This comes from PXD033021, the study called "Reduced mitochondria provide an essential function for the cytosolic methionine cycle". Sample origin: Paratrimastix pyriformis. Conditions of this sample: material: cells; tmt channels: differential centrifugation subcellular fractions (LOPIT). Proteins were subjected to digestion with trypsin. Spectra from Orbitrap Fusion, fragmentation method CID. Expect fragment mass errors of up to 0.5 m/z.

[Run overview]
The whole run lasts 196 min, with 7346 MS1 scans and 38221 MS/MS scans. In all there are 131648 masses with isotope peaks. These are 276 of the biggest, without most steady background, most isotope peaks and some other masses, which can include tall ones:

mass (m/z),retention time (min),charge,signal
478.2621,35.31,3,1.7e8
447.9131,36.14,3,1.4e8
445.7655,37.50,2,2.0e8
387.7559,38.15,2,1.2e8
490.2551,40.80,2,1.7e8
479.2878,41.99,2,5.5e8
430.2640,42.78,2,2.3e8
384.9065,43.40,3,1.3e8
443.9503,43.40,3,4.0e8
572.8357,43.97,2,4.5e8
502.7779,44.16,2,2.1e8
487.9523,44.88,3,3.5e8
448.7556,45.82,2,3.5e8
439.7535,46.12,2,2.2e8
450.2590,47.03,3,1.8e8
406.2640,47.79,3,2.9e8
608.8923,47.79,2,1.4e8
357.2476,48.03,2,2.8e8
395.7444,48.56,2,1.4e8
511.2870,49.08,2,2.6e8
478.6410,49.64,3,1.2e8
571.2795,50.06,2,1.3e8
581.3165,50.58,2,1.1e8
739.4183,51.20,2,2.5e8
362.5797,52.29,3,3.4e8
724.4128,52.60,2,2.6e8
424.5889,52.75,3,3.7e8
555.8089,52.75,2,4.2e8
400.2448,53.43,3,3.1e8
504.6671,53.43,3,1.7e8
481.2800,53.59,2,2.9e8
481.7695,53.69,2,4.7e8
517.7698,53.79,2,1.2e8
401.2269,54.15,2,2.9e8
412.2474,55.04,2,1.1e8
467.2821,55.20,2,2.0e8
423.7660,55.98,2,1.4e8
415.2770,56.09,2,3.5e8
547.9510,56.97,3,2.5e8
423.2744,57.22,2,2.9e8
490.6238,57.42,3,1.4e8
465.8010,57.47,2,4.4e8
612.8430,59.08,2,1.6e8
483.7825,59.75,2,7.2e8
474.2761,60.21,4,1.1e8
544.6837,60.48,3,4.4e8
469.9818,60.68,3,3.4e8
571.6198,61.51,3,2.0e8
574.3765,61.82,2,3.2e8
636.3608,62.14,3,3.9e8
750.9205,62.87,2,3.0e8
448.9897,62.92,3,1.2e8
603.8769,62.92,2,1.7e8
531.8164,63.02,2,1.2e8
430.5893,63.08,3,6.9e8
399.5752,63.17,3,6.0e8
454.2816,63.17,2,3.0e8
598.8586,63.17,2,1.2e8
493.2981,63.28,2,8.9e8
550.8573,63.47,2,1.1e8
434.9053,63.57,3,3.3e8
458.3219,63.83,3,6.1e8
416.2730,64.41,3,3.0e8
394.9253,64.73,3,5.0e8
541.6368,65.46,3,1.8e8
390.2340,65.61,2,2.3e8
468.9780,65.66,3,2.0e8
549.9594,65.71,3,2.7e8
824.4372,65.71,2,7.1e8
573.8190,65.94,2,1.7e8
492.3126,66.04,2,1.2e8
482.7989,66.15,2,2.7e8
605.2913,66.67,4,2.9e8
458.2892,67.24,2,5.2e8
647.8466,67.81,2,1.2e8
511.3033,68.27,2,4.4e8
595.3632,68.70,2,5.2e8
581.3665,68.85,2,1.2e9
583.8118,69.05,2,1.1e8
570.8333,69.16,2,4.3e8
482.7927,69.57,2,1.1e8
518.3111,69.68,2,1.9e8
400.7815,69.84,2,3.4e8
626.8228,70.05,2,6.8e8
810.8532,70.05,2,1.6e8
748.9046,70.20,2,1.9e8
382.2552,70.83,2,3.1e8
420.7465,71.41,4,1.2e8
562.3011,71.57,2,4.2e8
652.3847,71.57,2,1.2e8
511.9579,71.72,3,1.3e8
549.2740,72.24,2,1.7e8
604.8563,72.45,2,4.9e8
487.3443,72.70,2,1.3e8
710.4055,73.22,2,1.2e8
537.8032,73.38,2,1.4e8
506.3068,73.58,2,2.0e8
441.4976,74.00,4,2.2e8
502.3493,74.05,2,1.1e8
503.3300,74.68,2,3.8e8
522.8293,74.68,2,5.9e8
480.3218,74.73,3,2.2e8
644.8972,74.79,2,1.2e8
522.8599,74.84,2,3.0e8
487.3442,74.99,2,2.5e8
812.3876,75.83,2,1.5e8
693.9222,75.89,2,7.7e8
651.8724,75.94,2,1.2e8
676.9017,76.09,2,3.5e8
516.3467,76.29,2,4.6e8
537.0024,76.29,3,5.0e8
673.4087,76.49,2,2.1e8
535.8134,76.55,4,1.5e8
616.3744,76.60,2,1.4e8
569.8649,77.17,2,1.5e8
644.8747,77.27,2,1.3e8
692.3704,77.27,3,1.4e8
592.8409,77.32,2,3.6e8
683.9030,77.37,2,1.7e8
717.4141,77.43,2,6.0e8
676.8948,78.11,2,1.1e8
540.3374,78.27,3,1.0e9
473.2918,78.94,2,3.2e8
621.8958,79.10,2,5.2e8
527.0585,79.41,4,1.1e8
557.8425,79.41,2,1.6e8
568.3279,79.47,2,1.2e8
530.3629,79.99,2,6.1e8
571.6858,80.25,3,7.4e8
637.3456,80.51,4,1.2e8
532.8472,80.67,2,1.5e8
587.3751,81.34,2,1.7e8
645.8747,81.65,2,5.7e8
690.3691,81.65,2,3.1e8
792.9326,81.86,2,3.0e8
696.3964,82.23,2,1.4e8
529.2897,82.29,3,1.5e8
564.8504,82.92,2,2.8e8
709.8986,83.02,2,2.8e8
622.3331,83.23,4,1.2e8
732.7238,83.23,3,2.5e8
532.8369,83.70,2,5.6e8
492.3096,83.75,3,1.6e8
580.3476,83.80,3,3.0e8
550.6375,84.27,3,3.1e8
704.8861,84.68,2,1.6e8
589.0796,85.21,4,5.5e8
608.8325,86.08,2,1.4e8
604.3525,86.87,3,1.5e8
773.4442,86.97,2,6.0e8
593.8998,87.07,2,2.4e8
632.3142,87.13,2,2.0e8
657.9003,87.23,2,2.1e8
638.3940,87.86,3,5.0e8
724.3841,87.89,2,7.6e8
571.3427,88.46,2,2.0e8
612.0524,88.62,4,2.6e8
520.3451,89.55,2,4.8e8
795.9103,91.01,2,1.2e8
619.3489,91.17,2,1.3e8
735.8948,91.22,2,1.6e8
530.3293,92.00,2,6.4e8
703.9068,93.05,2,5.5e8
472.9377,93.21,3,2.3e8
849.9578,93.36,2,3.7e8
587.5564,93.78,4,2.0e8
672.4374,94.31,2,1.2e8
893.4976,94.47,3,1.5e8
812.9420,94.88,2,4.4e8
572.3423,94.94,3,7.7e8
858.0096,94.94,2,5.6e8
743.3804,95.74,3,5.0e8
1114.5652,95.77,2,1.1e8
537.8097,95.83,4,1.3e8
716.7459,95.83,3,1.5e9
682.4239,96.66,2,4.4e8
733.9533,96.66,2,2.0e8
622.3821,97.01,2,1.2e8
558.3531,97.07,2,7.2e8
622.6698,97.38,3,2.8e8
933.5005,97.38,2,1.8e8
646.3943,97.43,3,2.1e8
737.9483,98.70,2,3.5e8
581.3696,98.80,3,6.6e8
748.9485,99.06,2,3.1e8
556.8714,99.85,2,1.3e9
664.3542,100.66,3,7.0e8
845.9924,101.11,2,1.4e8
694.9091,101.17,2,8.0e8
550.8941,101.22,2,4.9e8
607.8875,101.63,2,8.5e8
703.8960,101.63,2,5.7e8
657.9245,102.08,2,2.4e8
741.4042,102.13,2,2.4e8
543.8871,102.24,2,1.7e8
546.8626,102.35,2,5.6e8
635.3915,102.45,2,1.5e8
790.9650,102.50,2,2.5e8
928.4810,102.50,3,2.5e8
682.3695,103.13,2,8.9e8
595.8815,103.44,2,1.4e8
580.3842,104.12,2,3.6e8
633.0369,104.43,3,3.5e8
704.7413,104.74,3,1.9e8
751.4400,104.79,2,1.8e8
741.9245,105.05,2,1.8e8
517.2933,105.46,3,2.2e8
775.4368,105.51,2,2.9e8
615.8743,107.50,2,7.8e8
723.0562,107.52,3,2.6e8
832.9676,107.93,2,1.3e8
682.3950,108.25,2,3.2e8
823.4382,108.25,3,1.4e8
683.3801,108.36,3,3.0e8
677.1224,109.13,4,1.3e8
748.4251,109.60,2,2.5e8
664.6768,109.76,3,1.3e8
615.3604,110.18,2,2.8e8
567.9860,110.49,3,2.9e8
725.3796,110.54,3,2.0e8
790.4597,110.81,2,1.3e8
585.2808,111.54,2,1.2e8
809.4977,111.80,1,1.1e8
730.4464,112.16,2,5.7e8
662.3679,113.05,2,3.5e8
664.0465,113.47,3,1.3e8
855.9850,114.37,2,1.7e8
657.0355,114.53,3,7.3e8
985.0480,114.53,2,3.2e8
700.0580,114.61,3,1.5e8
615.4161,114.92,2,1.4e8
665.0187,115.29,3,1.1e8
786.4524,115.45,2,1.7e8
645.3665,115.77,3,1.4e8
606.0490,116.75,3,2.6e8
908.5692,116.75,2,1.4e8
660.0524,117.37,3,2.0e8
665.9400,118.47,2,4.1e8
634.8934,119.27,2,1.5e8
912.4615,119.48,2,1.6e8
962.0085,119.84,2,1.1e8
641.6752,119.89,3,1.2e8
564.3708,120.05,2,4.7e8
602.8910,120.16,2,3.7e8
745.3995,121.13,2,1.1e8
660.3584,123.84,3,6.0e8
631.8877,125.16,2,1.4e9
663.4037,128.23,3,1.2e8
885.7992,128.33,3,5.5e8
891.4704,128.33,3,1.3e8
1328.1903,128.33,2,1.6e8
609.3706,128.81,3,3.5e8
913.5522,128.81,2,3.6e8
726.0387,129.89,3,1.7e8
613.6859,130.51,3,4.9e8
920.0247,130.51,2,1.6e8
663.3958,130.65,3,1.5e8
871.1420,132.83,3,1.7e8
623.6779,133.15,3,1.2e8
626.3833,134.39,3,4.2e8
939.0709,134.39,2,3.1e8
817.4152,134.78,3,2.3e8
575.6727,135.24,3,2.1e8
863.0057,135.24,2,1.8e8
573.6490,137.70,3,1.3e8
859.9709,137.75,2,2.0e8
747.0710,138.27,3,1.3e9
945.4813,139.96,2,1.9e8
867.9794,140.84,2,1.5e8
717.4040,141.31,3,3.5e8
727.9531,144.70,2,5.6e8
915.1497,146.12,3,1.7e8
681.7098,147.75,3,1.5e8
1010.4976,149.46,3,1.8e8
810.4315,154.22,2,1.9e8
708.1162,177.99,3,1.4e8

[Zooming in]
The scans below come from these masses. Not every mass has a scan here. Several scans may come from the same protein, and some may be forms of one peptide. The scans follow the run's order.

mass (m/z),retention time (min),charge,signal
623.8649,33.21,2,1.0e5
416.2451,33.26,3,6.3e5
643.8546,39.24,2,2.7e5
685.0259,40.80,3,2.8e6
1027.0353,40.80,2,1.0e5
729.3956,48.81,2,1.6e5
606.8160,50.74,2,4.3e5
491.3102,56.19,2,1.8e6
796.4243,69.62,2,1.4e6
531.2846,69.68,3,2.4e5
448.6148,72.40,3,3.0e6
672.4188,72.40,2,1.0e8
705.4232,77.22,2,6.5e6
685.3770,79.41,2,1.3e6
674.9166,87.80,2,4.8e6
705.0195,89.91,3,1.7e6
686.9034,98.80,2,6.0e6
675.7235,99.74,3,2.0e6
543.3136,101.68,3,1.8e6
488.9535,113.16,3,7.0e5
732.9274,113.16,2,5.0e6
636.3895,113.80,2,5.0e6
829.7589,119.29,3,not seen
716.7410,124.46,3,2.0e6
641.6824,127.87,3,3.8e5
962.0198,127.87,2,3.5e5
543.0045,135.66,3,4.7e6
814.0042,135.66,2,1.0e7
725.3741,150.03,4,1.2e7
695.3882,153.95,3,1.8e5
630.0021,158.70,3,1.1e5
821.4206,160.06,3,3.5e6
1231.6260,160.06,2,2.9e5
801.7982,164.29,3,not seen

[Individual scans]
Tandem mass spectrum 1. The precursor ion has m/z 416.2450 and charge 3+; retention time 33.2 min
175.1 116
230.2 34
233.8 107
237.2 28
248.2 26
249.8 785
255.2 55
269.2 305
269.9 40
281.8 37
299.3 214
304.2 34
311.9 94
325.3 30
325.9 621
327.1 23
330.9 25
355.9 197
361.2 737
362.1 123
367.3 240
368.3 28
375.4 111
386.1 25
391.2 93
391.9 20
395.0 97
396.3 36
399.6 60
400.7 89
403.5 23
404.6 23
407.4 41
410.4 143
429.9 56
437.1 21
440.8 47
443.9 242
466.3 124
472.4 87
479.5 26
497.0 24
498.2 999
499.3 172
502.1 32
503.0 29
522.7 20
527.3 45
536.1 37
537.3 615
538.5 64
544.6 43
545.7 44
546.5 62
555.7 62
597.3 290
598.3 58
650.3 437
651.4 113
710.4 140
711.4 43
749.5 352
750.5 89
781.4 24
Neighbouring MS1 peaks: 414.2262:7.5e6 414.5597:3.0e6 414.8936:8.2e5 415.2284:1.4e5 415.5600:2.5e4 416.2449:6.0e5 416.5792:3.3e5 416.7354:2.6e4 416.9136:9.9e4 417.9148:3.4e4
Top hit: [TMT6plex]-HVALVHGER
Assignment confidence: 0.99
Alternatives: -
Protein: Cleavage and polyadenylation specificity factor 73 (PAPYR_7461, A0ABQ8UFM2)
Peak identities:
- 175.1: y1
- 233.8: b2++
- 249.8: y4++
- 269.2: b3++
- 299.3: y5++
- 304.2: y2
- 325.9: b4++
- 355.9: y6++
- 361.2: y3
- 362.1: y3 iso1
- 367.3: b1
- 368.3: b1 iso1
- 375.4: b5++
- 391.2: y7++
- 410.4: p-H2O+++
- 440.8: y8++
- 443.9: b6++
- 466.3: b2
- 472.4: b7++
- 498.2: y4
- 499.3: y4 iso1
- 537.3: b3
- 538.5: b3 iso1
- 597.3: y5
- 598.3: y5 iso1
- 650.3: b4
- 651.4: b4 iso1
- 710.4: y6
- 711.4: y6 iso1
- 749.5: b5
- 750.5: b5 iso1
- 781.4: y7

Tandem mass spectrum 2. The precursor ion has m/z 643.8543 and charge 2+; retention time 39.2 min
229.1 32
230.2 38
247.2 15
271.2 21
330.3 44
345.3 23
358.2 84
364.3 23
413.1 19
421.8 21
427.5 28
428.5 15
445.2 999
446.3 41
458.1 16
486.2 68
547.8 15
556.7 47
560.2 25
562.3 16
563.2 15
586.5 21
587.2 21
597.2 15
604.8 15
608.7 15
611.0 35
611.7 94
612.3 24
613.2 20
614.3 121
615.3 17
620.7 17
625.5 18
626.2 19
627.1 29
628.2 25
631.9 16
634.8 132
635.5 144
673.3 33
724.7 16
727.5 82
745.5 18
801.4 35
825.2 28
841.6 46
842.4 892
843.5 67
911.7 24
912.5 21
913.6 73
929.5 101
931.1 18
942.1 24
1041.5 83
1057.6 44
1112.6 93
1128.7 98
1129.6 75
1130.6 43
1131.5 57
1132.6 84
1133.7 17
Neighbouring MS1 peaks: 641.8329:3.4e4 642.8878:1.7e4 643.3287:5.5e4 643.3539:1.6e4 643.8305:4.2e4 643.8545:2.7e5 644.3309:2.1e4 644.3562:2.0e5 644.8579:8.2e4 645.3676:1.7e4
Top hit: [TMT6plex]-QQQLDAQAR
Assignment confidence: 0.99
Alternatives: -
Protein: Phosphoenolpyruvate synthase (PAPYR_7372, A0ABQ8UFK7)
Peak identities:
- 229.1: y2-NH3
- 330.3: a1
- 358.2: b1
- 445.2: y4
- 446.3: y4 iso1
- 486.2: b2
- 560.2: y5
- 614.3: b3
- 615.3: b3 iso1
- 634.8: p-H2O++
- 673.3: y6
- 727.5: b4
- 801.4: y7
- 842.4: b5
- 843.5: b5 iso1
- 913.6: b6
- 929.5: y8
- 1041.5: b7
- 1112.6: b8

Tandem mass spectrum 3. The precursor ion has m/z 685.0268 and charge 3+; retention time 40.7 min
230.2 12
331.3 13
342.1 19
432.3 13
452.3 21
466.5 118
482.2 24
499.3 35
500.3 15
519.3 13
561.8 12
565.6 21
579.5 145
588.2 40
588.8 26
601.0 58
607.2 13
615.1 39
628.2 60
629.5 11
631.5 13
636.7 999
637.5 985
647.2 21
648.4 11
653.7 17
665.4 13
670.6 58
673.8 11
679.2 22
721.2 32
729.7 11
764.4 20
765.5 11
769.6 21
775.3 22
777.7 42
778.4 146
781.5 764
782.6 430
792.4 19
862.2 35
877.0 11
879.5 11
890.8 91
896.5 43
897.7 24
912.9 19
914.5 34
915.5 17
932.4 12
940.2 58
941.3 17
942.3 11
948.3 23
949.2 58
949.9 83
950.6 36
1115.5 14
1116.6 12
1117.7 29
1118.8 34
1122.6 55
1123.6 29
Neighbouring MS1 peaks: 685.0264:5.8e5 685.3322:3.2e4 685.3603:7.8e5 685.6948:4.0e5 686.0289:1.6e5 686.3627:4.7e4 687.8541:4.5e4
Top hit: [TMT6plex]-TTSQQRPEDPANPQVR
Assignment confidence: 0.99
Alternatives: -
Protein: DNA-directed RNA polymerase subunit beta (PAPYR_7509, A0ABQ8UHD9)
Peak identities:
- 466.5: b6++
- 482.2: y4-NH3
- 499.3: y4
- 500.3: y4 iso1
- 579.5: b8++
- 636.7: b9++
- 647.2: b4
- 648.4: b4 iso1
- 679.2: p-H2O+++
- 721.2: b11++
- 775.3: b5
- 781.5: y7
- 782.6: y7 iso1
- 862.2: y15++
- 890.8: b14++
- 896.5: y8
- 914.5: b6-NH3
- 915.5: b6-NH3 iso1
- 940.2: b15++
- 1122.6: y10
- 1123.6: y10 iso1

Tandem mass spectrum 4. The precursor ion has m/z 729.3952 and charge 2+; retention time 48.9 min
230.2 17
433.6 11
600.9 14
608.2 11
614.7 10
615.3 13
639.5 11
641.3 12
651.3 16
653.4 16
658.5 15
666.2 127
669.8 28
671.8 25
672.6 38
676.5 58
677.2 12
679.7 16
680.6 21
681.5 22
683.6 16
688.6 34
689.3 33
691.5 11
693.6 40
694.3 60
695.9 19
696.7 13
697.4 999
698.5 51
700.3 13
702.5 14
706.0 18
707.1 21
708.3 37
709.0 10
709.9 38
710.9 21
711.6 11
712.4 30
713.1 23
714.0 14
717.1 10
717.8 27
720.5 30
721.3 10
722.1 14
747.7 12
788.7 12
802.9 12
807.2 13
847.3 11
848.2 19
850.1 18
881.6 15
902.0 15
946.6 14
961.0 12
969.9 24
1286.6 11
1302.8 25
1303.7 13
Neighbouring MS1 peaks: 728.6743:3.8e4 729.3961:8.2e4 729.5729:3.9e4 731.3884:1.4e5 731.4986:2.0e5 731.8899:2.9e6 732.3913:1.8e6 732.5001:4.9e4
Top hit: [TMT6plex]-NTYQAAM[Oxidation]GK[TMT6plex]
Assignment confidence: 0.90
Alternatives: -
Protein: DNA-directed RNA polymerase subunit beta (PAPYR_7509, A0ABQ8UHD9)
Peak identities:
- 708.3: a4
- 720.5: p-H2O++

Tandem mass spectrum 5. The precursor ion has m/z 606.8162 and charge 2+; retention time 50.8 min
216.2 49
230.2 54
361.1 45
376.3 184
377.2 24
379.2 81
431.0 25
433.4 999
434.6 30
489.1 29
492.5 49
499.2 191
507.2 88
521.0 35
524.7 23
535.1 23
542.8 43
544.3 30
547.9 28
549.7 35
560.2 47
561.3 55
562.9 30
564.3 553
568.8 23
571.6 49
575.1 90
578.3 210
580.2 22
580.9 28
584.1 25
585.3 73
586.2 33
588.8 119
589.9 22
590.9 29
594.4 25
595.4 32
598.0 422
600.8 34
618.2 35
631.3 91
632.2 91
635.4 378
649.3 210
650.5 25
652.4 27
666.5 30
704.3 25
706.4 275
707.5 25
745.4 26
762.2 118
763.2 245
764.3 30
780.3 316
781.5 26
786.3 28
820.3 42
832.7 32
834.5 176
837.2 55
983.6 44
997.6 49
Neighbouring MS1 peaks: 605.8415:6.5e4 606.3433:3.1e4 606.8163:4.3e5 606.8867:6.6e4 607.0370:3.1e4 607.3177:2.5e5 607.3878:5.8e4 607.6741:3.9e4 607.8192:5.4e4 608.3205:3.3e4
Top hit: NTYQAAMGK[TMT6plex]
Assignment confidence: 0.99
Alternatives: -
Protein: DNA-directed RNA polymerase subunit beta (PAPYR_7509, A0ABQ8UHD9)
Peak identities:
- 216.2: b2
- 361.1: b3-H2O
- 376.3: y1
- 377.2: y1 iso1
- 379.2: b3
- 433.4: y2
- 489.1: b4-H2O
- 499.2: y7++
- 507.2: b4
- 560.2: b5-H2O
- 561.3: b5-NH3
- 564.3: y3
- 578.3: b5
- 598.0: p-H2O++
- 631.3: b6-H2O
- 632.2: b6-NH3
- 635.4: y4
- 649.3: b6
- 706.4: y5
- 707.5: y5 iso1
- 762.2: b7-H2O
- 763.2: b7-NH3
- 764.3: b7-NH3 iso1
- 780.3: b7
- 781.5: b7 iso1
- 820.3: b8-NH3
- 834.5: y6
- 997.6: y7

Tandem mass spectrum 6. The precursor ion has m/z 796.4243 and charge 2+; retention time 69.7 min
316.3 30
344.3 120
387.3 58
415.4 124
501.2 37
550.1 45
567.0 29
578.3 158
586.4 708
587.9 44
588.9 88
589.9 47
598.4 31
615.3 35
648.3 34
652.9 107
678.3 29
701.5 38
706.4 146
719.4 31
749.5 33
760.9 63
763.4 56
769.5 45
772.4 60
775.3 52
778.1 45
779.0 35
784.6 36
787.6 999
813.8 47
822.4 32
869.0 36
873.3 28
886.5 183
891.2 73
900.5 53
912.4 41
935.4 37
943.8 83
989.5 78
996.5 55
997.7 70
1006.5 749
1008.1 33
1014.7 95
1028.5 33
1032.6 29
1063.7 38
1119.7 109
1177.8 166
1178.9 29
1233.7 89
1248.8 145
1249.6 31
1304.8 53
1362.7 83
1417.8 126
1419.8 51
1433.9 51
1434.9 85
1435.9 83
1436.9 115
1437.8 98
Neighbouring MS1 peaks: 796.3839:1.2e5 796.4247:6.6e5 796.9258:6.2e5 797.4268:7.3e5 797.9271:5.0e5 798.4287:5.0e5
Top hit: [TMT6plex]-NAYQGQDINALR
Assignment confidence: 0.99
Alternatives: -
Protein: PCI domain protein (PAPYR_10634, A0ABQ8U5I9)
Peak identities:
- 316.3: a1
- 344.3: b1
- 387.3: a2
- 415.4: b2
- 578.3: b3
- 586.4: y5
- 701.5: y6
- 706.4: b4
- 763.4: b5
- 787.6: p-H2O++
- 886.5: y8
- 989.5: b7-NH3
- 996.5: y9-H2O
- 1006.5: b7
- 1014.7: y9
- 1119.7: b8
- 1177.8: y10
- 1178.9: y10 iso1
- 1233.7: b9
- 1248.8: y11
- 1249.6: y11 iso1
- 1304.8: b10
- 1417.8: b11

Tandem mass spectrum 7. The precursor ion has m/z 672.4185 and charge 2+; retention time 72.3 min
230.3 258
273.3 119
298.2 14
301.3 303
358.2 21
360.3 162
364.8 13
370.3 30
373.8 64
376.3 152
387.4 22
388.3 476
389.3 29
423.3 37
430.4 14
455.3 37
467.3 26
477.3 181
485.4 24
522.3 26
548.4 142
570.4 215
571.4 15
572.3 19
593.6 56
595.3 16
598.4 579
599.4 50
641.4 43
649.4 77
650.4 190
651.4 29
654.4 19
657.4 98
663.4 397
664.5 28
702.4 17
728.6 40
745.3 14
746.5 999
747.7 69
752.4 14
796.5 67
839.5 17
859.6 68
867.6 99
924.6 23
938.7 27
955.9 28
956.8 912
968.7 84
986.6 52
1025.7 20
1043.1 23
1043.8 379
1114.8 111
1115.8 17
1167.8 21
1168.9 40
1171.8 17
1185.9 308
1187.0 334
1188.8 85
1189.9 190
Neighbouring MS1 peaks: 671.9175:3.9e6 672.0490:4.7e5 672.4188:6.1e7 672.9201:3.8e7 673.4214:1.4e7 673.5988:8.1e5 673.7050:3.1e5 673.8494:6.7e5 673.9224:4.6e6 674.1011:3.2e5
Top hit: [TMT6plex]-ASPLPTATK[TMT6plex]
Assignment confidence: 0.99
Alternatives: -
Protein: Dolichol-phosphate mannosyltransferase subunit 1 (PAPYR_4204, A0ABQ8UKS7)
Peak identities:
- 273.3: a1
- 301.3: b1
- 358.2: y1-H2O
- 360.3: a2
- 370.3: b2-H2O
- 373.8: y5++
- 376.3: y1
- 388.3: b2
- 389.3: b2 iso1
- 467.3: b3-H2O
- 477.3: y2
- 485.4: b3
- 522.3: y8++
- 548.4: y3
- 570.4: a4
- 598.4: b4
- 599.4: b4 iso1
- 649.4: y4
- 663.4: p-H2O++
- 728.6: y5-H2O
- 746.5: y5
- 796.5: b6
- 859.6: y6
- 867.6: b7
- 938.7: y7-H2O
- 956.8: y7
- 968.7: b8
- 1043.8: y8

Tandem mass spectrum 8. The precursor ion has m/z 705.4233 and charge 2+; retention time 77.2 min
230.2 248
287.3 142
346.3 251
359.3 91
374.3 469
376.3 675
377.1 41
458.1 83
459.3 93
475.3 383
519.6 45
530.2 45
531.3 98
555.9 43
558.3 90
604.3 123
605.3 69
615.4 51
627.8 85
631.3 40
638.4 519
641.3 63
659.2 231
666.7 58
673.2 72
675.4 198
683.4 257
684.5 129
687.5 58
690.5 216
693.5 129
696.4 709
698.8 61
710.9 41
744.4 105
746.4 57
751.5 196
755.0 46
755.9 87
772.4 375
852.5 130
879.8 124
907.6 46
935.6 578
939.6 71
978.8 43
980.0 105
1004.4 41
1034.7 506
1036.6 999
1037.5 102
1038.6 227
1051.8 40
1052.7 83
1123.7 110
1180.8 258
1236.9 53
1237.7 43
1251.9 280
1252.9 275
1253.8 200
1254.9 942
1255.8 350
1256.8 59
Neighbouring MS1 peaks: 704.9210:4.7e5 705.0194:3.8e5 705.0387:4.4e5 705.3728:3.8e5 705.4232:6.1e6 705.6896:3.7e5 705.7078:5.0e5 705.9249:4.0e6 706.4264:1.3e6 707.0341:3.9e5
Top hit: [TMT6plex]-GSPSTLYVK[TMT6plex]
Assignment confidence: 0.99
Alternatives: -
Protein: DNA-directed RNA polymerase subunit beta (PAPYR_7509, A0ABQ8UHD9)
Peak identities:
- 287.3: b1
- 346.3: a2
- 359.3: y1-NH3
- 374.3: b2
- 376.3: y1
- 475.3: y2
- 558.3: b4
- 638.4: y3
- 641.3: b5-H2O
- 696.4: p-H2O++
- 744.4: a6
- 751.5: y4
- 772.4: b6
- 852.5: y5
- 907.6: a7
- 935.6: b7
- 939.6: y6
- 1034.7: b8
- 1036.6: y7
- 1037.5: y7 iso1
- 1123.7: y8

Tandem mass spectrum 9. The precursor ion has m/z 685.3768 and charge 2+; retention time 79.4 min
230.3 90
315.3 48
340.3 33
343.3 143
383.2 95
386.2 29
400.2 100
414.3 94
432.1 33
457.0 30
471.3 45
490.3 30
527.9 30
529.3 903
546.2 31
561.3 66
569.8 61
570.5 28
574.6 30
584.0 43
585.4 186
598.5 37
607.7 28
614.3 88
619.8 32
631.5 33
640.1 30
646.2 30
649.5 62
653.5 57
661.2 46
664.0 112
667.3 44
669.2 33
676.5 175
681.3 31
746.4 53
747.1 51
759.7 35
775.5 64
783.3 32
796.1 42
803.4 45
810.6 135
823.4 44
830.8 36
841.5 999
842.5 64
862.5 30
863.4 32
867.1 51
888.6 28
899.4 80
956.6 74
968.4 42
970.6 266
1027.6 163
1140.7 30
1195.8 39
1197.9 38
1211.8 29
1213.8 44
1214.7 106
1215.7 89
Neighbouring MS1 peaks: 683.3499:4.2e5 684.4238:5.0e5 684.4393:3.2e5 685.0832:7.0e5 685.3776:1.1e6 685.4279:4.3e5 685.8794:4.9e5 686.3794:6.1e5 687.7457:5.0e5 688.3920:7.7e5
Top hit: [TMT6plex]-LADC[Carbamidomethyl]PLAPGAR
Assignment confidence: 0.99
Alternatives: -
Protein: Cleavage and polyadenylation specificity factor 73 (PAPYR_7461, A0ABQ8UFM2)
Peak identities:
- 315.3: a1
- 343.3: b1
- 383.2: y4-NH3
- 400.2: y4
- 414.3: b2
- 471.3: y5
- 529.3: b3
- 676.5: p-H2O++
- 823.4: y8-H2O
- 841.5: y8
- 842.5: y8 iso1
- 899.4: b6
- 956.6: y9
- 970.6: b7
- 1027.6: y10
- 1195.8: b10

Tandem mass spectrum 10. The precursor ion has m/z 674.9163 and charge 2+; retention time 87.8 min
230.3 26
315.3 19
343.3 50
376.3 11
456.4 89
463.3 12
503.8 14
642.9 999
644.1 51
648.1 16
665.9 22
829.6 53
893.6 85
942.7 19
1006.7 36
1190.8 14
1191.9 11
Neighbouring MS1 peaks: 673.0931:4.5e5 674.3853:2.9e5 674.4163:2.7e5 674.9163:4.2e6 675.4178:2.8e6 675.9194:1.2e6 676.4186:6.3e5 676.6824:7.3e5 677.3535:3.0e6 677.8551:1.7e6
Top hit: [TMT6plex]-ILPSM[Oxidation]VSK[TMT6plex]
Assignment confidence: 0.99
Alternatives: -
Protein: Dolichol-phosphate mannosyltransferase subunit 1 (PAPYR_4204, A0ABQ8UKS7)
Peak identities:
- 315.3: a1
- 343.3: b1
- 376.3: y1
- 456.4: b2
- 463.3: y2
- 665.9: p-H2O++
- 893.6: y6
- 1006.7: y7

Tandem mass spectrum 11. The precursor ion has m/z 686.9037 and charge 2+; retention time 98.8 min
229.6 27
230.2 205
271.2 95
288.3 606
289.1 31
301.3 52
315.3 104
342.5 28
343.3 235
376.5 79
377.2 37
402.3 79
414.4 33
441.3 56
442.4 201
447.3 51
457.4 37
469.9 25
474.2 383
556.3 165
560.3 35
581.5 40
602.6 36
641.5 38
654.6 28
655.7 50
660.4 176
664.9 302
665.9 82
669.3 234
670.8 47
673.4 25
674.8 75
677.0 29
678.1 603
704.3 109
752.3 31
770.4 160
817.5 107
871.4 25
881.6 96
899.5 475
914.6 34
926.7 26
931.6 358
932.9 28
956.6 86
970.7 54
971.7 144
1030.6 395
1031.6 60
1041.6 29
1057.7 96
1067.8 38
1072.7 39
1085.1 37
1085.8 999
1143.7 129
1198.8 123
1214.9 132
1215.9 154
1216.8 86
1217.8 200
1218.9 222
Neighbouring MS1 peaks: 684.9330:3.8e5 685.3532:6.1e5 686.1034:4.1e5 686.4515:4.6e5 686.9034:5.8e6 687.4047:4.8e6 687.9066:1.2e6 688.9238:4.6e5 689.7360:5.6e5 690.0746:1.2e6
Top hit: [TMT6plex]-LVNLTEGEIR
Assignment confidence: 0.99
Alternatives: -
Protein: Serine/threonine-protein phosphatase (PAPYR_10054, A0ABQ8U9H9)
Peak identities:
- 271.2: y2-NH3
- 288.3: y2
- 315.3: a1
- 343.3: b1
- 414.4: a2
- 442.4: b2
- 474.2: y4
- 556.3: b3
- 641.5: a4
- 669.3: b4
- 678.1: p-H2O++
- 704.3: y6
- 770.4: b5
- 817.5: y7
- 881.6: b6-H2O
- 899.5: b6
- 914.6: y8-NH3
- 931.6: y8
- 956.6: b7
- 1030.6: y9
- 1031.6: y9 iso1
- 1057.7: a8
- 1085.8: b8
- 1198.8: b9

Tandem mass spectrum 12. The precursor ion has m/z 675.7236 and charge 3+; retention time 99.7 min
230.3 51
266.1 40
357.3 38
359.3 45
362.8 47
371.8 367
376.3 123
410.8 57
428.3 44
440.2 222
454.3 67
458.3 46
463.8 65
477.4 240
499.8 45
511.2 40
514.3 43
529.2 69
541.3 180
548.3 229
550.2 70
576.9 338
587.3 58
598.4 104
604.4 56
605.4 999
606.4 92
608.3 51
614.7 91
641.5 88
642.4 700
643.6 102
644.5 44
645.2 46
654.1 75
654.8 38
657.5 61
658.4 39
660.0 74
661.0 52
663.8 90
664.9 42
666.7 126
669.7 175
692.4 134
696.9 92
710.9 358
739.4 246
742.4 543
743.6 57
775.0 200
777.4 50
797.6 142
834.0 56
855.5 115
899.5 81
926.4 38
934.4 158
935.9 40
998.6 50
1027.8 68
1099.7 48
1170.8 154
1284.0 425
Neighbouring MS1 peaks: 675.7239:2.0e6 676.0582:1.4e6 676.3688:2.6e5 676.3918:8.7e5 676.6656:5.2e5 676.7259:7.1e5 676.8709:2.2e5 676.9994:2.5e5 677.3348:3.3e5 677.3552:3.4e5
Top hit: [TMT6plex]-ELGIPC[Carbamidomethyl]VTALHGATK[TMT6plex]
Assignment confidence: 0.99
Alternatives: -
Protein: Phosphoenolpyruvate synthase (PAPYR_7372, A0ABQ8UFK7)
Peak identities:
- 371.8: y5++
- 376.3: y1
- 428.3: y6++
- 454.3: b2-H2O
- 463.8: y7++
- 477.4: y2
- 514.3: y8++
- 529.2: b3
- 541.3: b8-H2O++
- 548.3: y3
- 576.9: b9-H2O++
- 587.3: y4-H2O
- 605.4: y4
- 606.4: y4 iso1
- 642.4: b4 or b10++
- 669.7: p-H2O+++
- 692.4: y11++
- 710.9: b11++
- 739.4: b5 or b12++
- 742.4: y5
- 743.6: y5 iso1
- 775.0: b13++
- 777.4: y13++
- 834.0: y14++
- 855.5: y6
- 899.5: b6
- 926.4: y7
- 998.6: b7
- 1099.7: b8

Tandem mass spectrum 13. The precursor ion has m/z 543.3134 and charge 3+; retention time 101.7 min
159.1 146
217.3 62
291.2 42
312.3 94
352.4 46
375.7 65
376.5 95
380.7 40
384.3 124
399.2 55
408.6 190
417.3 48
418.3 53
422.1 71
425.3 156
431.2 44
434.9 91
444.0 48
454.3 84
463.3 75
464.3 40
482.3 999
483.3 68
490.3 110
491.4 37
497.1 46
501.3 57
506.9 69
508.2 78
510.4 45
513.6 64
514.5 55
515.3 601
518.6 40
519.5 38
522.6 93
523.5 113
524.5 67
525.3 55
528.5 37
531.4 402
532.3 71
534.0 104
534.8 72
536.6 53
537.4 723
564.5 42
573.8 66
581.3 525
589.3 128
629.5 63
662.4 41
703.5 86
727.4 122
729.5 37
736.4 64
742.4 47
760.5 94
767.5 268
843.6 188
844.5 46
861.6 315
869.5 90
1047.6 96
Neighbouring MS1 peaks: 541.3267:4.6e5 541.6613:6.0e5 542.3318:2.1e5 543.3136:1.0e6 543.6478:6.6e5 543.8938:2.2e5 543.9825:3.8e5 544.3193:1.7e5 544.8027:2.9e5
Top hit: [TMT6plex]-IFVNGTWVGIHR
Assignment confidence: 0.99
Alternatives: -
Protein: DNA-directed RNA polymerase subunit beta (PAPYR_7509, A0ABQ8UHD9)
Peak identities:
- 159.1: immonium W
- 291.2: y5++
- 312.3: y2
- 384.3: y6++
- 425.3: y3
- 431.2: b6++
- 434.9: y7++
- 454.3: y8-H2O++
- 463.3: y8++
- 482.3: y4
- 483.3: y4 iso1
- 490.3: b2
- 491.4: b2 iso1
- 515.3: b7-H2O++
- 537.4: p-H2O+++
- 581.3: y5
- 589.3: b3
- 703.5: b4
- 727.4: b11++
- 742.4: b5-H2O
- 760.5: b5
- 767.5: y6
- 843.6: b6-H2O
- 861.6: b6
- 1047.6: b7

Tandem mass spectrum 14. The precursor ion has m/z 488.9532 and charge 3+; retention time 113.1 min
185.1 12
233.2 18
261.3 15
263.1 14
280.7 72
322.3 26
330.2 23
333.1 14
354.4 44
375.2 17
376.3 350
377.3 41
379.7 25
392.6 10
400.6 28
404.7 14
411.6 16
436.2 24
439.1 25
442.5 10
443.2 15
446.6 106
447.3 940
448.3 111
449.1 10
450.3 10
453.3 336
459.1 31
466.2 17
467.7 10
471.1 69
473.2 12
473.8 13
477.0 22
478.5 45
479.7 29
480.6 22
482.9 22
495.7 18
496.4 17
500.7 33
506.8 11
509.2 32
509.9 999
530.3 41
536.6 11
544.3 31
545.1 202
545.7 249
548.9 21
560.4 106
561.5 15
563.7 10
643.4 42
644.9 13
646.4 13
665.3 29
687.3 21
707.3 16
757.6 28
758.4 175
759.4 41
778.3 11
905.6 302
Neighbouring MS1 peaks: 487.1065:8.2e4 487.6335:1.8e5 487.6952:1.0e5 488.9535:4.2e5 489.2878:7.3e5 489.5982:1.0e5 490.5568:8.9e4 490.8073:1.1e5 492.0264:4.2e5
Top hit: [TMT6plex]-DNALDFIAK[TMT6plex]
Assignment confidence: 0.99
Alternatives: -
Protein: DNA-directed RNA polymerase subunit beta (PAPYR_7509, A0ABQ8UHD9)
Peak identities:
- 280.7: y3++
- 322.3: b4++
- 354.4: y4++
- 376.3: y1
- 377.3: y1 iso1
- 379.7: b5++
- 447.3: y2
- 448.3: y2 iso1
- 453.3: b6++
- 500.7: b7-H2O++
- 509.9: b7++
- 530.3: b3
- 545.7: b8++
- 560.4: y3
- 561.5: y3 iso1
- 643.4: b4
- 758.4: b5
- 759.4: b5 iso1
- 905.6: b6

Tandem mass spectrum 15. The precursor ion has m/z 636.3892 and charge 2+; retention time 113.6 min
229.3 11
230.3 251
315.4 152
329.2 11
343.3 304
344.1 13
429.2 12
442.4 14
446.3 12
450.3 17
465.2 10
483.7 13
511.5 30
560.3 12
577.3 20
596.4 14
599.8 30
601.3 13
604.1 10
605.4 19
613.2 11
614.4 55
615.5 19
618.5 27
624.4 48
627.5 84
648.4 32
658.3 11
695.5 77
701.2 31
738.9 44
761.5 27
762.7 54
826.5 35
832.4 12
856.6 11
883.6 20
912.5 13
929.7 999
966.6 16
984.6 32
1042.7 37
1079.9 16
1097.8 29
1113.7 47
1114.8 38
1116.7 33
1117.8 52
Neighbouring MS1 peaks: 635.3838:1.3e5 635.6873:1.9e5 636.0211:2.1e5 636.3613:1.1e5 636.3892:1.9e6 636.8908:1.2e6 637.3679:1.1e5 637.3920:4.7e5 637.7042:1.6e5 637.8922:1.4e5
Top hit: [TMT6plex]-LPAIAMGTLR
Assignment confidence: 0.99
Alternatives: -
Protein: Uncharacterized protein (PAPYR_1210, A0ABQ8UZ49)
Peak identities:
- 315.4: a1
- 343.3: b1
- 446.3: y4
- 511.5: b3
- 577.3: y5
- 624.4: b4
- 627.5: p-H2O++
- 648.4: y6
- 695.5: b5
- 761.5: y7
- 826.5: b6
- 883.6: b7
- 929.7: y9
- 984.6: b8
- 1097.8: b9

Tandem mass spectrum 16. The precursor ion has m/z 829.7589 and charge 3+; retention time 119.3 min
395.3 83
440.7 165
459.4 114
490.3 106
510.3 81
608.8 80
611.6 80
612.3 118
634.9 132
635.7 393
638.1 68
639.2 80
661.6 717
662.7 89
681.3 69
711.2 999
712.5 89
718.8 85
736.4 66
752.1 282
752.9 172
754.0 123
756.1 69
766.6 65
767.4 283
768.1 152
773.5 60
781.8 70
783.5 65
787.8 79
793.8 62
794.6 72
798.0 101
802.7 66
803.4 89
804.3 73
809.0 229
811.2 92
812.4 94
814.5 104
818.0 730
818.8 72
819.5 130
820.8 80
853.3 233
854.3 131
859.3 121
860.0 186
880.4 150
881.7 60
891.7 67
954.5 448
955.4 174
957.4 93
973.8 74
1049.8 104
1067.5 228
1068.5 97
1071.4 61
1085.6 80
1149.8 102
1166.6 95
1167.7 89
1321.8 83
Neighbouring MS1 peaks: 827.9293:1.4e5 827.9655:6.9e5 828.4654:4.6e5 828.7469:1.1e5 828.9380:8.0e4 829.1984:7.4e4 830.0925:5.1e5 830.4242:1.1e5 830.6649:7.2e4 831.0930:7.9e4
Top hit: [TMT6plex]-YSETGIVDQVVLTTNQDGYR
Assignment confidence: 0.99
Alternatives: -
Protein: DNA-directed RNA polymerase subunit beta (PAPYR_7509, A0ABQ8UHD9)
Peak identities:
- 395.3: y3
- 510.3: y4
- 638.1: y5
- 661.6: b10++
- 711.2: b11++
- 752.1: y6
- 752.9: y6 iso1
- 767.4: b5 or b12++
- 809.0: b13-H2O++
- 818.0: b13++
- 853.3: y7
- 854.3: y7 iso1
- 880.4: b6
- 954.5: y8
- 955.4: y8 iso1
- 1067.5: y9
- 1068.5: y9 iso1
- 1166.6: y10

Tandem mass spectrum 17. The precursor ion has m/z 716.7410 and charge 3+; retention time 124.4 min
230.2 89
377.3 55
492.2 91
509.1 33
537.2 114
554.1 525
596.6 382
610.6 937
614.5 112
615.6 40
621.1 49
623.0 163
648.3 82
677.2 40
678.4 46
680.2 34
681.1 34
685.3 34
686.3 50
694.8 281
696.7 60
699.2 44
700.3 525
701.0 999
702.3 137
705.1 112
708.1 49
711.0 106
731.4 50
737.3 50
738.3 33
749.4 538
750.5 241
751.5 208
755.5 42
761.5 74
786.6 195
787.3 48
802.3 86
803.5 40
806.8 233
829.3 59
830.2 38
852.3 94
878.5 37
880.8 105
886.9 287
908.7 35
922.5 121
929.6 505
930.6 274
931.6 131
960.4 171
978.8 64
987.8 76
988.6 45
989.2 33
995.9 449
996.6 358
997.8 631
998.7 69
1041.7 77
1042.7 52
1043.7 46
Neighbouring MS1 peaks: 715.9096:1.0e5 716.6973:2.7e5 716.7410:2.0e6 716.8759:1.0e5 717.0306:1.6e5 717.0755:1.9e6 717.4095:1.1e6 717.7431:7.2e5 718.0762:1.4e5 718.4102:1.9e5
Compared with scan 15, this peptide measures about 876.44 Da heavier. Shared peaks include scan 15's y6, y7 and y9.
Top hit: [TMT6plex]-FC[Carbamidomethyl]PDK[TMT6plex]LPAIAMGTLR
Assignment confidence: 0.99
Alternatives: -
Protein: Uncharacterized protein (PAPYR_1210, A0ABQ8UZ49)
Peak identities:
- 377.3: b1
- 537.2: b2
- 554.1: b5++
- 610.6: b6++
- 648.3: y6
- 694.8: b8++
- 700.3: y11++
- 711.0: p-H2O+++
- 731.4: b4-H2O
- 749.4: b4
- 750.5: b4 iso1
- 761.5: y7
- 786.6: b10++
- 806.8: y13++
- 852.3: b11++
- 880.8: b12++
- 886.9: y14++
- 929.6: y9
- 930.6: y9 iso1
- 987.8: b14++

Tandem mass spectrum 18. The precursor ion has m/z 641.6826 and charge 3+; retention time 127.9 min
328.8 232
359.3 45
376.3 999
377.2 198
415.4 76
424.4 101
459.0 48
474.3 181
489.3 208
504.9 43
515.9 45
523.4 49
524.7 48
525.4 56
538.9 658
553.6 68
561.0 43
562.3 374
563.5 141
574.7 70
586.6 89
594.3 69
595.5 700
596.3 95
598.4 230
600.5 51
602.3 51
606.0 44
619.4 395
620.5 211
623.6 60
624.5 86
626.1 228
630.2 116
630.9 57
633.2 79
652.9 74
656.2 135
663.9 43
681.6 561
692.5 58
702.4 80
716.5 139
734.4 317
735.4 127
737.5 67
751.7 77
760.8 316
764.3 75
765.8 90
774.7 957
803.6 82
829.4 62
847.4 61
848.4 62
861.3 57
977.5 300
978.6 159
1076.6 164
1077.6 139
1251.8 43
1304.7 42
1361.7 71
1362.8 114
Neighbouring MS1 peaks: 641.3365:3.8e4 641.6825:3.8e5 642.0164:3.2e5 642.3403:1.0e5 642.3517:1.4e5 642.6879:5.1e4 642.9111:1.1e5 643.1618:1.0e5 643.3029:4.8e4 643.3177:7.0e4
Top hit: [TMT6plex]-LMTTDGEVLDGWK[TMT6plex]
Assignment confidence: 0.99
Alternatives: -
Protein: Phosphoenolpyruvate synthase (PAPYR_7372, A0ABQ8UFK7)
Peak identities:
- 359.3: y1-NH3
- 376.3: y1
- 377.2: y1 iso1
- 424.4: y5++
- 474.3: b2
- 489.3: b7++
- 538.9: b8++
- 562.3: y2
- 563.5: y2 iso1
- 586.6: b9-H2O++
- 595.5: b9++
- 602.3: y3-NH3
- 619.4: y3
- 620.5: y3 iso1
- 624.5: y9++
- 652.9: b10++
- 681.6: b11++
- 716.5: y11-H2O++ or y4-H2O
- 734.4: y4
- 735.4: y4 iso1
- 774.7: b12++
- 829.4: y5-H2O
- 847.4: y5
- 848.4: b6
- 977.5: b7
- 978.6: b7 iso1
- 1076.6: b8
- 1077.6: b8 iso1
- 1304.7: b10
- 1361.7: b11

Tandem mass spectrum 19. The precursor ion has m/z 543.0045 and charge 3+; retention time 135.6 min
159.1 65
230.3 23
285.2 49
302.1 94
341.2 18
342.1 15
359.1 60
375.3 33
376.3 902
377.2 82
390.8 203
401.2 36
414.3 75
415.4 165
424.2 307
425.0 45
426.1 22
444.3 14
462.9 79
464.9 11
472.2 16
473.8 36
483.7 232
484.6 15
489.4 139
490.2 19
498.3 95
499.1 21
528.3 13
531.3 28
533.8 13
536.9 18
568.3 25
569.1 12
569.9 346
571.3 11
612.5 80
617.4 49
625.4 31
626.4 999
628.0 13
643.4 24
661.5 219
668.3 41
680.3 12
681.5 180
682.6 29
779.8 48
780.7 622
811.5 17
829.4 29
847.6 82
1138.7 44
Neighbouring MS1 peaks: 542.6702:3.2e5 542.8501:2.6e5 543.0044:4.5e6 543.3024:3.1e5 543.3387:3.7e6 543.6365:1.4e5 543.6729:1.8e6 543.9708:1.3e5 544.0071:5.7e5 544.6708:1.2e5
Top hit: [TMT6plex]-ALPGLVWDGIK[TMT6plex]
Assignment confidence: 0.99
Alternatives: -
Protein: Uncharacterized protein (PAPYR_1210, A0ABQ8UZ49)
Peak identities:
- 159.1: immonium W
- 376.3: y1
- 377.2: y1 iso1
- 390.8: b6++
- 414.3: b2
- 415.4: y5-H2O++
- 424.2: y5++
- 473.8: y6++
- 483.7: b7++
- 489.4: y2
- 490.2: y2 iso1
- 568.3: b4
- 569.1: b4 iso1
- 569.9: b9++
- 617.4: b10-H2O++
- 626.4: b10++
- 643.4: y4-H2O
- 661.5: y4
- 681.5: b5
- 682.6: b5 iso1
- 780.7: b6
- 829.4: y5-H2O
- 847.6: y5
- 1138.7: b9

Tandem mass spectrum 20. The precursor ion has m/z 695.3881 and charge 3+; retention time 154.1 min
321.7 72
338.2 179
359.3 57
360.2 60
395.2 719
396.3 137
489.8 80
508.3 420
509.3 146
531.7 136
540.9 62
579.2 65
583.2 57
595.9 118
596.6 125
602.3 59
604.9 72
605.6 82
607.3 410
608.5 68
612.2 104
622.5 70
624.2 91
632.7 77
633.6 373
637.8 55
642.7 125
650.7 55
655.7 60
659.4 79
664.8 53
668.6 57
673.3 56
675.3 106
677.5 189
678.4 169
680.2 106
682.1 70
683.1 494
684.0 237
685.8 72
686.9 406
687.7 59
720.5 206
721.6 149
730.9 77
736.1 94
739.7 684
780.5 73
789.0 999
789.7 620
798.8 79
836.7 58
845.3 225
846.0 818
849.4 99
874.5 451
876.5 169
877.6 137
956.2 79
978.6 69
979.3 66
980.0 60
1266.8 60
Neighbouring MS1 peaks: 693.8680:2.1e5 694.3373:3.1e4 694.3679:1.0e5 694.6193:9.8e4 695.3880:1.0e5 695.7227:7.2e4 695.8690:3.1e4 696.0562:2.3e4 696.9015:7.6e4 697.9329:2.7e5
Top hit: [TMT6plex]-TLEYLETEGVLVLGYR
Assignment confidence: 0.99
Alternatives: -
Protein: Pseudouridine-5'-phosphate glycosidase (PAPYR_4163, A0ABQ8UQF5)
Peak identities:
- 338.2: y2
- 395.2: y3
- 396.3: y3 iso1
- 508.3: y4
- 509.3: y4 iso1
- 595.9: b8-H2O++
- 604.9: b8++
- 607.3: y5
- 608.5: y5 iso1
- 633.6: b9++
- 675.3: y12++
- 683.1: b10++
- 720.5: y6
- 739.7: b11++
- 789.0: b12++
- 845.3: b13++
- 849.4: b5
- 874.5: b14++
- 876.5: y8
- 978.6: b6

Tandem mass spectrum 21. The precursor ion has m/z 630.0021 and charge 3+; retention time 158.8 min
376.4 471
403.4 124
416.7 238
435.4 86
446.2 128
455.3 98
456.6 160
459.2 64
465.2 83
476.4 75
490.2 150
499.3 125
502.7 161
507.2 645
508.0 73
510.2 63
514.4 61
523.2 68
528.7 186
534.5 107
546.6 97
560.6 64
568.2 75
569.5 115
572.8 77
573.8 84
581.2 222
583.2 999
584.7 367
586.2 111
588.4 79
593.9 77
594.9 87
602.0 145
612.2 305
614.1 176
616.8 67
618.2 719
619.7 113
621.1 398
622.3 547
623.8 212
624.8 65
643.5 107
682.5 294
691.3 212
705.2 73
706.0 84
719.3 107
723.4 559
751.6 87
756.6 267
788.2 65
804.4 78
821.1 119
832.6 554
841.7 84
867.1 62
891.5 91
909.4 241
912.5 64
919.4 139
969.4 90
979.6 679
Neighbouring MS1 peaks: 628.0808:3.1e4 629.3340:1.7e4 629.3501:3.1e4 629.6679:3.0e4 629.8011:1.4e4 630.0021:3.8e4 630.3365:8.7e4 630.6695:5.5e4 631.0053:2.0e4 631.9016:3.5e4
Top hit: [TMT6plex]-GVWM[Oxidation]LFWTDMK[TMT6plex]
Assignment confidence: 0.98
Alternatives: -
Protein: Dolichol-phosphate mannosyltransferase subunit 1 (PAPYR_4204, A0ABQ8UKS7)
Peak identities:
- 376.4: y1
- 455.3: y5++
- 490.2: b6++ or y2-NH3
- 507.2: y2
- 508.0: y2 iso1
- 528.7: y6++
- 583.2: b7++
- 622.3: y3
- 719.3: b4
- 723.4: y4
- 832.6: b5
- 909.4: y5
- 979.6: b6

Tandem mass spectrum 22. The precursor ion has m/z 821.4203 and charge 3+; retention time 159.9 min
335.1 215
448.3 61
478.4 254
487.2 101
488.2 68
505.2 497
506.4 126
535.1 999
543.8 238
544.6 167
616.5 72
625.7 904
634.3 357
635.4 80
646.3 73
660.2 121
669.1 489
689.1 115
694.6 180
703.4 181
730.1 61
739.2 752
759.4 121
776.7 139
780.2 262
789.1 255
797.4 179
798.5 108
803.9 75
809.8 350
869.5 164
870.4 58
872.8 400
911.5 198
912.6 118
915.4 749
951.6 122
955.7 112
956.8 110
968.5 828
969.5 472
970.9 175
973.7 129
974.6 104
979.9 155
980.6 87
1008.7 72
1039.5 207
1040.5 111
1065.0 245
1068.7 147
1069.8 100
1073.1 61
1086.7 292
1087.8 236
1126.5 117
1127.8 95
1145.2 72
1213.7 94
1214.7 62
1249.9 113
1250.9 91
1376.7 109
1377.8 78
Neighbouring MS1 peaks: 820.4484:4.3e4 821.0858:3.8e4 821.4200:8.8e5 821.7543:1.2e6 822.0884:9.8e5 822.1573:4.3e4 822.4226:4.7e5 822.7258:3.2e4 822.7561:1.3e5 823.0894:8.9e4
Top hit: [TMT6plex]-DLSTLLTIYSSAGNYEGLC[Carbamidomethyl]R
Assignment confidence: 0.99
Alternatives: -
Protein: Coatomer subunit beta (PAPYR_10406, A0ABQ8U621)
Peak identities:
- 335.1: y2
- 448.3: y3
- 505.2: y4
- 506.4: y4 iso1
- 634.3: y5
- 635.4: y5 iso1
- 646.3: b4
- 669.1: b10++
- 689.1: y12++
- 703.4: b11-H2O++
- 739.2: b12-H2O++
- 759.4: b5
- 776.7: b13++
- 797.4: y6
- 798.5: y6 iso1
- 911.5: y7
- 912.6: y7 iso1
- 915.4: b15++
- 955.7: b7-H2O
- 968.5: y8
- 969.5: y8 iso1
- 973.7: b7
- 1039.5: y9
- 1040.5: y9 iso1
- 1068.7: b8-H2O
- 1069.8: b8-H2O iso1
- 1086.7: b8
- 1087.8: b8 iso1
- 1126.5: y10
- 1213.7: y11
- 1214.7: y11 iso1
- 1249.9: b9
- 1250.9: b9 iso1
- 1376.7: y12
- 1377.8: y12 iso1

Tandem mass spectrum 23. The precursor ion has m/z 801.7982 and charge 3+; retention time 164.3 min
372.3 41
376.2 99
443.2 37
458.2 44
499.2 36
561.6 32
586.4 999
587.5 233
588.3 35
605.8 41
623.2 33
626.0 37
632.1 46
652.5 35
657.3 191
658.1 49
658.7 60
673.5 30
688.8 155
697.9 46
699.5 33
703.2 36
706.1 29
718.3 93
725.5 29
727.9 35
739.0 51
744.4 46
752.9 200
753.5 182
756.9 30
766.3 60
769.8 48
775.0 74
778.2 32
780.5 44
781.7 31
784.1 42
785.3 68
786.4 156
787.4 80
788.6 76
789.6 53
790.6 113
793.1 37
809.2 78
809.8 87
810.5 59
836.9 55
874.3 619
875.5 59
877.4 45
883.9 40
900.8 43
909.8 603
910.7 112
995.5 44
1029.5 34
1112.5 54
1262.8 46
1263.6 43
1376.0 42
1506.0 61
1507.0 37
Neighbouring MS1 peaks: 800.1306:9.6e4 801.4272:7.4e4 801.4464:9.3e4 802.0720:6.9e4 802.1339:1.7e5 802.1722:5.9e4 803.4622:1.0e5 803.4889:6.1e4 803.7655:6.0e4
Top hit: [TMT6plex]-DIFLSQDTLLELEAPIK[TMT6plex]
Assignment confidence: 0.99
Alternatives: -
Protein: Serine/threonine-protein phosphatase (PAPYR_10054, A0ABQ8U9H9)
Peak identities:
- 376.2: y1
- 458.2: b2
- 586.4: y3
- 587.5: y3 iso1
- 657.3: y4
- 688.8: b10++
- 718.3: b4
- 752.9: b11++
- 786.4: y5
- 809.8: b12++
- 874.3: b13++
- 909.8: b14++

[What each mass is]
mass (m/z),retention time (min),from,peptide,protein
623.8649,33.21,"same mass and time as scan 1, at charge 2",[TMT6plex]-HVALVHGER,Cleavage and polyadenylation specificity factor 73 (A0ABQ8UFM2)
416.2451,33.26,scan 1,[TMT6plex]-HVALVHGER,Cleavage and polyadenylation specificity factor 73 (A0ABQ8UFM2)
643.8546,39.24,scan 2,[TMT6plex]-QQQLDAQAR,Phosphoenolpyruvate synthase (A0ABQ8UFK7)
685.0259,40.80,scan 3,[TMT6plex]-TTSQQRPEDPANPQVR,DNA-directed RNA polymerase subunit beta (A0ABQ8UHD9)
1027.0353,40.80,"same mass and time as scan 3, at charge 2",[TMT6plex]-TTSQQRPEDPANPQVR,DNA-directed RNA polymerase subunit beta (A0ABQ8UHD9)
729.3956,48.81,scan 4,[TMT6plex]-NTYQAAM[Oxidation]GK[TMT6plex],DNA-directed RNA polymerase subunit beta (A0ABQ8UHD9)
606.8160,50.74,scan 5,NTYQAAMGK[TMT6plex],DNA-directed RNA polymerase subunit beta (A0ABQ8UHD9)
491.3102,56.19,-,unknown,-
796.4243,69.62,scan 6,[TMT6plex]-NAYQGQDINALR,PCI domain protein (A0ABQ8U5I9)
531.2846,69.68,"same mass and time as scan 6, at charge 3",[TMT6plex]-NAYQGQDINALR,PCI domain protein (A0ABQ8U5I9)
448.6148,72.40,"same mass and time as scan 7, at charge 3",[TMT6plex]-ASPLPTATK[TMT6plex],Dolichol-phosphate mannosyltransferase subunit 1 (A0ABQ8UKS7)
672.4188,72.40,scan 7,[TMT6plex]-ASPLPTATK[TMT6plex],Dolichol-phosphate mannosyltransferase subunit 1 (A0ABQ8UKS7)
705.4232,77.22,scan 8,[TMT6plex]-GSPSTLYVK[TMT6plex],DNA-directed RNA polymerase subunit beta (A0ABQ8UHD9)
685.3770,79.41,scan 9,[TMT6plex]-LADC[Carbamidomethyl]PLAPGAR,Cleavage and polyadenylation specificity factor 73 (A0ABQ8UFM2)
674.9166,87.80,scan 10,[TMT6plex]-ILPSM[Oxidation]VSK[TMT6plex],Dolichol-phosphate mannosyltransferase subunit 1 (A0ABQ8UKS7)
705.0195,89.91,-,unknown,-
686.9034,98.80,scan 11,[TMT6plex]-LVNLTEGEIR,Serine/threonine-protein phosphatase (A0ABQ8U9H9)
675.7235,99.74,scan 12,[TMT6plex]-ELGIPC[Carbamidomethyl]VTALHGATK[TMT6plex],Phosphoenolpyruvate synthase (A0ABQ8UFK7)
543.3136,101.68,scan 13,[TMT6plex]-IFVNGTWVGIHR,DNA-directed RNA polymerase subunit beta (A0ABQ8UHD9)
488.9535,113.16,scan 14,[TMT6plex]-DNALDFIAK[TMT6plex],DNA-directed RNA polymerase subunit beta (A0ABQ8UHD9)
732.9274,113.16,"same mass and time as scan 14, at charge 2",[TMT6plex]-DNALDFIAK[TMT6plex],DNA-directed RNA polymerase subunit beta (A0ABQ8UHD9)
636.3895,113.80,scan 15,[TMT6plex]-LPAIAMGTLR,Uncharacterized protein (A0ABQ8UZ49)
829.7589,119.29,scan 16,[TMT6plex]-YSETGIVDQVVLTTNQDGYR,DNA-directed RNA polymerase subunit beta (A0ABQ8UHD9)
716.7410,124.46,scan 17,[TMT6plex]-FC[Carbamidomethyl]PDK[TMT6plex]LPAIAMGTLR,Uncharacterized protein (A0ABQ8UZ49)
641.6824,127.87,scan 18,[TMT6plex]-LMTTDGEVLDGWK[TMT6plex],Phosphoenolpyruvate synthase (A0ABQ8UFK7)
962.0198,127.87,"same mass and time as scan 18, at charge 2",[TMT6plex]-LMTTDGEVLDGWK[TMT6plex],Phosphoenolpyruvate synthase (A0ABQ8UFK7)
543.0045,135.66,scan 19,[TMT6plex]-ALPGLVWDGIK[TMT6plex],Uncharacterized protein (A0ABQ8UZ49)
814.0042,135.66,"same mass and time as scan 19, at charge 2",[TMT6plex]-ALPGLVWDGIK[TMT6plex],Uncharacterized protein (A0ABQ8UZ49)
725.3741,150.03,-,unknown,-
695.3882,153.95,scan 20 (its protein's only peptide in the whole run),[TMT6plex]-TLEYLETEGVLVLGYR,Pseudouridine-5'-phosphate glycosidase (A0ABQ8UQF5) (rests on one peptide)
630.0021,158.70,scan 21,[TMT6plex]-GVWM[Oxidation]LFWTDMK[TMT6plex],Dolichol-phosphate mannosyltransferase subunit 1 (A0ABQ8UKS7)
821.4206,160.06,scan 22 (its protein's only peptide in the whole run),[TMT6plex]-DLSTLLTIYSSAGNYEGLC[Carbamidomethyl]R,Coatomer subunit beta (A0ABQ8U621) (rests on one peptide)
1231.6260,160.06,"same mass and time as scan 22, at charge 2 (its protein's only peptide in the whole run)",[TMT6plex]-DLSTLLTIYSSAGNYEGLC[Carbamidomethyl]R,Coatomer subunit beta (A0ABQ8U621) (rests on one peptide)
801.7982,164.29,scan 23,[TMT6plex]-DIFLSQDTLLELEAPIK[TMT6plex],Serine/threonine-protein phosphatase (A0ABQ8U9H9)

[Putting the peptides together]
- Scans 1 and 9: 2 peptides of Cleavage and polyadenylation specificity factor 73 (PAPYR_7461, A0ABQ8UFM2). These scans cover residues 478-486 and 533-543 of its 930 residues.
- Scans 2, 12 and 18: 3 peptides of Phosphoenolpyruvate synthase (PAPYR_7372, A0ABQ8UFK7). These scans cover residues 1225-1233, 1240-1252 and 1330-1344 of its 2115 residues.
- Scans 3, 4, 5, 8, 13, 14 and 16: 6 peptides of DNA-directed RNA polymerase subunit beta (PAPYR_7509, A0ABQ8UHD9). These scans cover residues 231-239, 314-322, 567-578, 730-738, 876-891 and 904-923 of its 1202 residues.
- Scans 7, 10 and 21: 3 peptides of Dolichol-phosphate mannosyltransferase subunit 1 (PAPYR_4204, A0ABQ8UKS7). These scans cover residues 175-182, 229-239 and 241-249 of its 251 residues.
- Scans 11 and 23: 2 peptides of Serine/threonine-protein phosphatase (PAPYR_10054, A0ABQ8U9H9). These scans cover residues 34-43 and 51-67 of its 412 residues.
- Scans 15, 17 and 19: 3 peptides of Uncharacterized protein (PAPYR_1210, A0ABQ8UZ49). These scans cover residues 69-83 and 215-225 of its 244 residues.